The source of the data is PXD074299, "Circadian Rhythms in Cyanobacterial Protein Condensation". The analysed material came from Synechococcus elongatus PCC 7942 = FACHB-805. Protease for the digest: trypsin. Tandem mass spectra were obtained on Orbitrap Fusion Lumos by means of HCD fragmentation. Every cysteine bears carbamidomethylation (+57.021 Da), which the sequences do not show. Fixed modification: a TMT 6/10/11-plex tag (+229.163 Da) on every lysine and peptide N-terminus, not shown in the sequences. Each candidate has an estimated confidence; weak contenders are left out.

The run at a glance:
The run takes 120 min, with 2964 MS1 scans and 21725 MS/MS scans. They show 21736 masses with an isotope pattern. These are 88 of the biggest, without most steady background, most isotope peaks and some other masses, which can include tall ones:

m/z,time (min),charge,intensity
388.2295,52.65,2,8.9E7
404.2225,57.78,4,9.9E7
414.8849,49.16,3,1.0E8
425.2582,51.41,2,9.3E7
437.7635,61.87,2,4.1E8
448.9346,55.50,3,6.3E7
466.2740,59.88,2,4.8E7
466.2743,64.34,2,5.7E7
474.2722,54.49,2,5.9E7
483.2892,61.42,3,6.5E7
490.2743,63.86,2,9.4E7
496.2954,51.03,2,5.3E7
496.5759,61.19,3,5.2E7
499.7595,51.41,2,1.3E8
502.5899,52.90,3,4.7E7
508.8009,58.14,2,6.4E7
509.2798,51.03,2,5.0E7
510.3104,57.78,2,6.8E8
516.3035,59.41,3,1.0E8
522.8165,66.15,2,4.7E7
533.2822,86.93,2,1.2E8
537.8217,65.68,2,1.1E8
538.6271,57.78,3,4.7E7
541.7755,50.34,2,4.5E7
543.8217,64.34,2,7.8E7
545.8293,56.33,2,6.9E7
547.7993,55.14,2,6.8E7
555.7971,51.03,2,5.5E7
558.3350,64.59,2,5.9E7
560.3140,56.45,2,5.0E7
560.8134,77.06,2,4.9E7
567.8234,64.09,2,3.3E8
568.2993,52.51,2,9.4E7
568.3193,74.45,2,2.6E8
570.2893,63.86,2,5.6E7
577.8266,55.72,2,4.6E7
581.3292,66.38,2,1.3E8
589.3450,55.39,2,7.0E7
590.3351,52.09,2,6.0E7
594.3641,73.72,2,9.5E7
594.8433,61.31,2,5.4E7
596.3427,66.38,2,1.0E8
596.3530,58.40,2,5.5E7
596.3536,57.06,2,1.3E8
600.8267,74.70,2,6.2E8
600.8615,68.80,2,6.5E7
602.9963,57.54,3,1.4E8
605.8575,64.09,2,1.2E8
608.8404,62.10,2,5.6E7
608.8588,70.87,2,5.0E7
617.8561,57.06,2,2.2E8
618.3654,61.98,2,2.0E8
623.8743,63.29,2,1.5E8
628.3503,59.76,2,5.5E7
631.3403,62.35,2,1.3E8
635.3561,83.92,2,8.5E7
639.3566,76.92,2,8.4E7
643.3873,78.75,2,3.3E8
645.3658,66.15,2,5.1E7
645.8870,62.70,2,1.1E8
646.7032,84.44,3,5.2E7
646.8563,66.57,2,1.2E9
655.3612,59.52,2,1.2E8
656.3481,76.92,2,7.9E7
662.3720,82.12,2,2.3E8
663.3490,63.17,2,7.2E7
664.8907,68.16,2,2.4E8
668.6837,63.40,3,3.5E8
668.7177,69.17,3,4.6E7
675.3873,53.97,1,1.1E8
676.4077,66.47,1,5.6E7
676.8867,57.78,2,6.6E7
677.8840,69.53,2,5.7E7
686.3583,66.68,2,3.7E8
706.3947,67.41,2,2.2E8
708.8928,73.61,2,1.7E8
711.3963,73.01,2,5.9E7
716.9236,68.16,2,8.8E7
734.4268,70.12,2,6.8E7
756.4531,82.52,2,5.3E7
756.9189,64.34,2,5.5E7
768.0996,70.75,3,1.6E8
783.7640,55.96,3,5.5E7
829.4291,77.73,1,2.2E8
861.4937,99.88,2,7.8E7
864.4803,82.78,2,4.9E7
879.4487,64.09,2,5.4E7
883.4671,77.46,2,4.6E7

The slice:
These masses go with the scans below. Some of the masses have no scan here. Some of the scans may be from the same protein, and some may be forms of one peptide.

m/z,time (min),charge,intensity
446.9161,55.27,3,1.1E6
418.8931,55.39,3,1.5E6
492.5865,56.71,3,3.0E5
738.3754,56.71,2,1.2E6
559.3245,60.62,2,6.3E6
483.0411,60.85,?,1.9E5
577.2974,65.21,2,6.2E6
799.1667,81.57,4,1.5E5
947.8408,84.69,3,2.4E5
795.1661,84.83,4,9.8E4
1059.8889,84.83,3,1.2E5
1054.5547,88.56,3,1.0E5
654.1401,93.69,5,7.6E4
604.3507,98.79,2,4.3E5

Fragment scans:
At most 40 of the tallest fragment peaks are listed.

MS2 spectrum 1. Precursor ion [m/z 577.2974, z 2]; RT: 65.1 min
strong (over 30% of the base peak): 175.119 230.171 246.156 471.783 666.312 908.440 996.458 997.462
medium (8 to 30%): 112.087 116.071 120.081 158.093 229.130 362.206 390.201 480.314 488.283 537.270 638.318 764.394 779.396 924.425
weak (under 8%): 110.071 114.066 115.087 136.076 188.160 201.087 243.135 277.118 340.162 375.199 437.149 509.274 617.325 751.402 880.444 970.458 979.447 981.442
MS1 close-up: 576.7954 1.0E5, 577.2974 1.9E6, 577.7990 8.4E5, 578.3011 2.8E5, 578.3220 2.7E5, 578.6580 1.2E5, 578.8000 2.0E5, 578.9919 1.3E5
Peak annotations: 246.156 (y2) | 175.119 (y1) | 666.312 (b3) | 230.171 (intact tag) | 908.440 (b5) | 390.201 (b1) | 779.396 (b4) | 158.093 (y1-NH3) | 229.130 (y2-NH3) | 488.283 (y4) | 537.270 (b2) | 764.394 (y6) | 362.206 (a1) | 120.081 (Imm-F) | 112.087 (Imm-R-NH3) | 638.318 (a3) | 277.118 (internal FE) | 751.402 (a4) | 509.274 (a2) | 880.444 (a5) | 617.325 (y5) | 243.135 (internal EI) | 375.199 (y3) | 201.087 (internal EA)
Candidate peptides:
#1 CFEIEAR | 0.99

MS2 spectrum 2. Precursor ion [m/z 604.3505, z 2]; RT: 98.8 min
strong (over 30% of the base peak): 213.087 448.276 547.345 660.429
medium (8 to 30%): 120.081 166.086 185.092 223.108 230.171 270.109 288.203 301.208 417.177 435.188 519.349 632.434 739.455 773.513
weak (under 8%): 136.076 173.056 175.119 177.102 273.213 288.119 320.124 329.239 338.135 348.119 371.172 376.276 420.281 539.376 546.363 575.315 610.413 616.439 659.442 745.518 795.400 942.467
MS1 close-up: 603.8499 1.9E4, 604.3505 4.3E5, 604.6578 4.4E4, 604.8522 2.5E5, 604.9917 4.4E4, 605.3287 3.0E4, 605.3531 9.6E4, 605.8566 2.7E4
Peak annotations: 660.429 (b4) | 547.345 (b3) | 213.087 (internal PD) | 448.276 (b2) | 435.188 (y4) | 120.081 (Imm-F) | 185.092 (internal PD-CO) | 270.109 (internal PDG) | 773.513 (b5) | 166.086 (y1) | 519.349 (a3) | 301.208 (b1) | 230.171 (intact tag) | 223.108 (y2) | 632.434 (a4) | 417.177 (y4-H2O) | 338.135 (y3) | 420.281 (a2) | 745.518 (a5) | 273.213 (a1) | 320.124 (y3-H2O) | 173.056 (internal DG)
Candidate peptides:
#1 AFVLIPDGF | 0.99

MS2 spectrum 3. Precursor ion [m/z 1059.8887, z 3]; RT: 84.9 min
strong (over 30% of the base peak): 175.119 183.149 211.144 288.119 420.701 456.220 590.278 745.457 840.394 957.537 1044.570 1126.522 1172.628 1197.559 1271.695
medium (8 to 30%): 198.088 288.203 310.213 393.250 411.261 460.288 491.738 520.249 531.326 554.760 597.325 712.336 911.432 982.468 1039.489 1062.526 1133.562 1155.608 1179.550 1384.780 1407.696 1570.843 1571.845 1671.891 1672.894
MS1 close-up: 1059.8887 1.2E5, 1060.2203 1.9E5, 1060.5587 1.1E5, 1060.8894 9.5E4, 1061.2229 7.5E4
Peak annotations: 1197.559 (b10) | 1044.570 (y10) | 957.537 (y9) | 211.144 (internal PL) | 1271.695 (y12) | 1172.628 (y11) | 183.149 (internal PL-CO) | 745.457 (y7) | 1126.522 (b9) | 175.119 (y1) | 288.119 (internal TGE) | 840.394 (b5) | 1672.894 (y16 isotope) | 310.213 (internal PLV) | 911.432 (b6) | 1671.891 (y16) | 1571.845 (y15 isotope) | 982.468 (b7) | 1133.562 (b10-CH4SO) | 1570.843 (y15) | 597.325 (internal PLVTGE) | 1384.780 (y13) | 531.326 (y5) | 411.261 (internal PLVT) | 1155.608 (y11-NH3) | 712.336 (b4) | 1179.550 (b10-H2O) | 1039.489 (b8) | 1062.526 (b9-CH4SO) | 460.288 (y4) | 288.203 (y2) | 1407.696 (b12)
Candidate peptides:
#1 MM(ox)GFQAAGSAPLVTGEIVQSPDTIATAIR | 0.75
#2 M(ox)MGFQAAGSAPLVTGEIVQSPDTIATAIR | 0.20
Too few site-determining ions to place the modification firmly.

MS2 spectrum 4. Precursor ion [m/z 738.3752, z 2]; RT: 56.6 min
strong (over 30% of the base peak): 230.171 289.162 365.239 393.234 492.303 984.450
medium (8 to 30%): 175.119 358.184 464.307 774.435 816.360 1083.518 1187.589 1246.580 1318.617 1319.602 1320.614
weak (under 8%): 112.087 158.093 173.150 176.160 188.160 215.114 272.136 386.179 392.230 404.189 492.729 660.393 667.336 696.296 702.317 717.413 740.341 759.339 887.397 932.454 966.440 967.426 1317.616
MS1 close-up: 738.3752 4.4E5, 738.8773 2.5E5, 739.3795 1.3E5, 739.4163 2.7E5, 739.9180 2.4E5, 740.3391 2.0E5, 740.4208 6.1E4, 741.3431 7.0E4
Peak annotations: 393.234 (b1) | 289.162 (y3) | 984.450 (y12) | 230.171 (intact tag) | 492.303 (b2) | 365.239 (a1) | 464.307 (a2) | 1083.518 (y13) | 175.119 (y1) | 774.435 (b6) | 816.360 (y10) | 1187.589 (b11) | 158.093 (y1-NH3) | 660.393 (b4) | 967.426 (y12-NH3) | 386.179 (y4-H2O) | 887.397 (y11) | 717.413 (b5) | 404.189 (y4) | 492.729 (y12++) | 272.136 (y3-NH3) | 702.317 (y8) | 759.339 (y9) | 966.440 (y12-H2O) | 112.087 (Imm-R-NH3) | 215.114 (y2-NH3)
Candidate peptides:
#1 YVPAGGPSGGN(deam)GGR | 0.99

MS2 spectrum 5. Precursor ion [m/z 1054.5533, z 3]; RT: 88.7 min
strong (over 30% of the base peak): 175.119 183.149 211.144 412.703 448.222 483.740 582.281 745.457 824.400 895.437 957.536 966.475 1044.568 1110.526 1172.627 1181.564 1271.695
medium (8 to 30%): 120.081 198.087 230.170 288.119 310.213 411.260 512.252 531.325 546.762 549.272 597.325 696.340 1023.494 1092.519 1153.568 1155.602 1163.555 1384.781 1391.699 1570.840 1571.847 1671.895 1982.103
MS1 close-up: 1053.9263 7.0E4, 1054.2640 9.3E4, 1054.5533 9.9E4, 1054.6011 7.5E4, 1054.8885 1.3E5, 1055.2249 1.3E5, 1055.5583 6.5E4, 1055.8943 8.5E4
Peak annotations: 1181.564 (b10) | 957.536 (y9) | 1044.568 (y10) | 1172.627 (y11) | 211.144 (internal PL) | 1271.695 (y12) | 1110.526 (b9) | 183.149 (internal PL-CO) | 824.400 (b5) | 895.437 (b6) | 966.475 (b7) | 745.457 (y7) | 175.119 (y1) | 310.213 (internal PLV) | 1671.895 (y16) | 696.340 (b4) | 288.119 (internal TGE) | 1571.847 (y15 isotope) | 1023.494 (b8) | 1163.555 (b10-H2O) | 230.170 (intact tag) | 597.325 (internal PLVTGE) | 1570.840 (y15) | 1384.781 (y13) | 531.325 (y5) | 549.272 (b3) | 1391.699 (b12) | 1155.602 (y11-NH3) | 120.081 (Imm-F) | 411.260 (internal PLVT) | 1092.519 (b9-H2O) | 1153.568 (a10)
Candidate peptides:
#1 MMGFQAAGSAPLVTGEIVQSPDTIATAIR | 0.99

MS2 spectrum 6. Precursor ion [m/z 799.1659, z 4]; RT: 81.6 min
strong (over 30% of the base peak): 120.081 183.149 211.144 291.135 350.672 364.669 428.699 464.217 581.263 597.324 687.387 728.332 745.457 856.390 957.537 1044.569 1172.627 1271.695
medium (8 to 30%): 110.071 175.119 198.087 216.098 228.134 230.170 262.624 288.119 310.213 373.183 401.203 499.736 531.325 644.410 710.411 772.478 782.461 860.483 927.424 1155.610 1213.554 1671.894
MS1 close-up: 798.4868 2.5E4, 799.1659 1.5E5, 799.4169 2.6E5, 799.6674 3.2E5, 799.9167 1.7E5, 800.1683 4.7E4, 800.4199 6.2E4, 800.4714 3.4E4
Relative to scan 5, the neutral mass is about 32.00 Da heavier. The peaks in common include scan 5's y1, y5, y7, y9, y10, y11, y12 and y16. Shifted by that mass: that scan's b3 to 581.263, b4 to 728.332, b5 to 856.390, b6 to 927.424, b10 to 1213.554.
Peak annotations: 957.537 (y9) | 211.144 (internal PL) | 1044.569 (y10) | 120.081 (Imm-F) | 728.332 (b4) | 1172.627 (y11) | 183.149 (internal PL-CO) | 856.390 (b5) | 597.324 (internal PLVTGE) | 745.457 (y7) | 581.263 (b3) | 1271.695 (y12) | 531.325 (y5) | 175.119 (y1) | 1213.554 (b10) | 310.213 (internal PLV) | 288.119 (internal TGE) | 198.087 (internal QS-H2O) | 927.424 (b6) | 1155.610 (y11-NH3) | 230.170 (intact tag) | 860.483 (y8) | 644.410 (y6) | 1671.894 (y16) | 228.134 (internal VQ) | 401.203 (internal TGEI) | 216.098 (internal QS)
Candidate peptides:
#1 M(ox)M(ox)GFQAAGSAPLVTGEIVQSPDTIATAIR | 0.99

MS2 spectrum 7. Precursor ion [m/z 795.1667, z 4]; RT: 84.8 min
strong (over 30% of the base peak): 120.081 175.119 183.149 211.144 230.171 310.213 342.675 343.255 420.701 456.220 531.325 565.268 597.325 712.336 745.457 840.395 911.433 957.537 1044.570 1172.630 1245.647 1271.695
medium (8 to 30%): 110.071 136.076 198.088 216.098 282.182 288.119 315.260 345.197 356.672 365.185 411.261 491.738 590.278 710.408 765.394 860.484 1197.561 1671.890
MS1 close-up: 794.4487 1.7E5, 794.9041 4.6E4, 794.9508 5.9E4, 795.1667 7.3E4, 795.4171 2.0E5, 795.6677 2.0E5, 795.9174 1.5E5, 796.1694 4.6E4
Compared with scan 6, this peptide measures about 16.00 Da lighter. The peaks in common include scan 6's y5, y7, y8, y9, y10, y11, y12 and y16. Moved by the same mass: scan 6's b3 to 565.268, b4 to 712.336, b5 to 840.395, b6 to 911.433, b10 to 1197.561.
Peak annotations: 957.537 (y9) | 120.081 (Imm-F) | 211.144 (internal PL) | 1044.570 (y10) | 230.171 (intact tag) | 712.336 (b4) | 183.149 (internal PL-CO) | 1172.630 (y11) | 840.395 (b5) | 565.268 (b3) | 175.119 (y1) | 531.325 (y5) | 597.325 (internal PLVTGE) | 745.457 (y7) | 1271.695 (y12) | 310.213 (internal PLV) | 911.433 (b6) | 1197.561 (b10) | 288.119 (internal TGE) | 198.088 (internal QS-H2O) | 860.484 (y8) | 282.182 (internal APL) | 216.098 (internal QS) | 411.261 (internal PLVT) | 1671.890 (y16)
Candidate peptides:
#1 M(ox)MGFQAAGSAPLVTGEIVQSPDTIATAIR | 0.55
#2 MM(ox)GFQAAGSAPLVTGEIVQSPDTIATAIR | 0.40
Too few site-determining ions to place the modification firmly.

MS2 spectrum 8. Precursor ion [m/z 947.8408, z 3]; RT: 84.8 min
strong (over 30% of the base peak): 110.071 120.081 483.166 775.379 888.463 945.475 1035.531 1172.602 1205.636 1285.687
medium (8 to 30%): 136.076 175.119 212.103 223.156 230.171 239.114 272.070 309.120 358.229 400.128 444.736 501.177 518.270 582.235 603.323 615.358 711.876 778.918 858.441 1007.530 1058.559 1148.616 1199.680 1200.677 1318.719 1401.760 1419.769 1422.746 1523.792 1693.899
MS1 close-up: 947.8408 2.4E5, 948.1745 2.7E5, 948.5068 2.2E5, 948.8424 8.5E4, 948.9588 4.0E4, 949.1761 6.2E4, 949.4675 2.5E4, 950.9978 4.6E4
Peak annotations: 110.071 (Imm-H) | 1172.602 (y10) | 888.463 (b6) | 775.379 (b5) | 1035.531 (b7) | 120.081 (Imm-F) | 1285.687 (y11) | 945.475 (y8) | 1205.636 (b9) | 615.358 (y5) | 1422.746 (y12) | 1058.559 (y9) | 175.119 (y1) | 230.171 (intact tag) | 1148.616 (b8) | 711.876 (y12++) | 1523.792 (y13) | 1419.769 (b11) | 1693.899 (y15) | 1318.719 (b10) | 358.229 (b1) | 239.114 (internal TH) | 1401.760 (b11-H2O) | 858.441 (y7) | 1007.530 (a7) | 778.918 (b12++)
Candidate peptides:
#1 QSNTDLFIGLTHLNLSQDQQLAR | 0.99

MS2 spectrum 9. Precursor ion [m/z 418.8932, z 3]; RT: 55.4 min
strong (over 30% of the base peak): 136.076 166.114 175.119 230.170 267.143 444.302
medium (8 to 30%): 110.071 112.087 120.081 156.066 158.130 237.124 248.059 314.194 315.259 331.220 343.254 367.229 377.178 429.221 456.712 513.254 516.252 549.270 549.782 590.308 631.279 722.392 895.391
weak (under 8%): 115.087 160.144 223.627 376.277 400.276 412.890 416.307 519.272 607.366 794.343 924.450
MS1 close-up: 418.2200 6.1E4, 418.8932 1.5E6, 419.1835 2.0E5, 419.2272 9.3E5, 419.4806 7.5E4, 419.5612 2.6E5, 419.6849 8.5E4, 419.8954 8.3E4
Peak annotations: 267.143 (y4++) | 136.076 (Imm-Y) | 166.114 (y2++) | 175.119 (y1) | 444.302 (b2) | 230.170 (intact tag) | 722.392 (b4) | 343.254 (b1) | 631.279 (y5-NH3) | 516.252 (y4-NH3) | 314.194 (y2-NH3) | 112.087 (Imm-R-NH3) | 331.220 (y2) | 429.221 (y3-NH3) | 456.712 (y7++) | 315.259 (a1) | 895.391 (y7-NH3) | 412.890 (p-H2O+++) | 223.627 (y3++) | 607.366 (b3) | 416.307 (a2) | 924.450 (b6) | 794.343 (y6-NH3)
Candidate peptides:
#1 LTYDSDRR | 0.99

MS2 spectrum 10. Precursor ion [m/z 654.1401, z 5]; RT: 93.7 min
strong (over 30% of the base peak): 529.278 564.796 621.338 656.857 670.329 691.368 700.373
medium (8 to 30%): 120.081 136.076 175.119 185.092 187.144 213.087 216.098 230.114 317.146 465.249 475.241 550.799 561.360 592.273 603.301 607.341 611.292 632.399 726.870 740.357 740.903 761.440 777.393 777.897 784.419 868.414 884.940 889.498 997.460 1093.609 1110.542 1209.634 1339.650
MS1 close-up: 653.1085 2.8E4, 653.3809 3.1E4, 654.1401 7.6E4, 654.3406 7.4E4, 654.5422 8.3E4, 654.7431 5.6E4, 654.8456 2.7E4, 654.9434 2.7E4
Peak annotations: 564.796 (b8++) | 621.338 (b9++) | 656.857 (b10++) | 691.368 (b11-H2O++) | 700.373 (b11++) | 529.278 (b7++) | 670.329 (y10++) | 216.098 (internal SQ) | 175.119 (y1) | 997.460 (y7) | 777.897 (y12++ isotope) | 230.114 (internal QT) | 884.940 (y14++) | 740.357 (y5) | 777.393 (y12++) | 1110.542 (y8) | 475.241 (y3) | 868.414 (y6) | 1339.650 (y10) | 136.076 (Imm-Y) | 603.301 (y4) | 465.249 (b6++) | 726.870 (y11++) | 740.903 (b12-H2O++) | 317.146 (internal SQT) | 784.419 (b13-H2O++) | 611.292 (y9-NH3++)
Candidate peptides:
#1 DRGELEQALASVSQTITQLEQHQHYR | 0.99

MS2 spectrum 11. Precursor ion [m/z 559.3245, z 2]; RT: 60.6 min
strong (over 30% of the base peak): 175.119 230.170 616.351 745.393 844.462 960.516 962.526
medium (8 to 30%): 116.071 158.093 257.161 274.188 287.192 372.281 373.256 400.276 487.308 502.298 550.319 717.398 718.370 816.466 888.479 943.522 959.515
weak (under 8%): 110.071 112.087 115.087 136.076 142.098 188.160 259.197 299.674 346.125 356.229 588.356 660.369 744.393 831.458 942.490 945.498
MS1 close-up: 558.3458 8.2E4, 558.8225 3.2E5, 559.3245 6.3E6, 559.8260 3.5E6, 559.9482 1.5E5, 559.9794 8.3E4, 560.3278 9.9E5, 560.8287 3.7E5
Peak annotations: 745.393 (b5) | 175.119 (y1) | 844.462 (b6) | 616.351 (b4) | 230.170 (intact tag) | 373.256 (y3) | 257.161 (y2-NH3) | 717.398 (a5) | 502.298 (y4) | 158.093 (y1-NH3) | 816.466 (a6) | 718.370 (y6) | 943.522 (b7) | 487.308 (b3) | 400.276 (b2) | 287.192 (b1) | 550.319 (p-H2O++) | 372.281 (a2) | 274.188 (y2) | 112.087 (Imm-R-NH3) | 588.356 (a4) | 356.229 (y3-NH3) | 831.458 (y7) | 346.125 (internal SEE) | 259.197 (a1)
Candidate peptides:
#1 GLSEEVVR | 0.99

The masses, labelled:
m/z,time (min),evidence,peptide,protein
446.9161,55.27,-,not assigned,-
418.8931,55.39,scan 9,LTYDSDRR,5'-nucleotidase (Q31Q67)
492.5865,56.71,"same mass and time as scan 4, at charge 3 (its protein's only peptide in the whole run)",YVPAGGPSGGN(deam)GGR,obg (rests on one peptide)
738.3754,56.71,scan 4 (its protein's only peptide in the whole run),YVPAGGPSGGN(deam)GGR,obg (rests on one peptide)
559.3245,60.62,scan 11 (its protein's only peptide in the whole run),GLSEEVVR,Iron-regulated ABC transporter membrane component SufB (Q31MF4) (rests on one peptide)
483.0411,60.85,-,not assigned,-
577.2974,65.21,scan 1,CFEIEAR,Malate dehydrogenase (Oxaloacetate decarboxylating) (Q31NP2)
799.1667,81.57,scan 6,M(ox)M(ox)GFQAAGSAPLVTGEIVQSPDTIATAIR,Threonine synthase (Q31JX7)
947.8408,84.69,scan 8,QSNTDLFIGLTHLNLSQDQQLAR,5'-nucleotidase (Q31Q67)
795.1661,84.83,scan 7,M(ox)MGFQAAGSAPLVTGEIVQSPDTIATAIR (site uncertain),Threonine synthase (Q31JX7)
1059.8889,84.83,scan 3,MM(ox)GFQAAGSAPLVTGEIVQSPDTIATAIR (site uncertain),Threonine synthase (Q31JX7)
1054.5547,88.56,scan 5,MMGFQAAGSAPLVTGEIVQSPDTIATAIR,Threonine synthase (Q31JX7)
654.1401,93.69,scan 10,DRGELEQALASVSQTITQLEQHQHYR,Nuclease SbcCD subunit C (Q54762)
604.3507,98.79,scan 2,AFVLIPDGF,Threonine synthase (Q31JX7)

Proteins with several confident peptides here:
- Scans 2, 3, 5, 6 and 7: 2 peptides of Threonine synthase (Synpcc7942_2612, Q31JX7). These scans cover residues 119-127 and 230-258 of its 366 residues.
- Scans 8 and 9: 2 peptides of 5'-nucleotidase (Synpcc7942_0770, Q31Q67). These scans cover residues 204-226 and 269-276 of its 494 residues.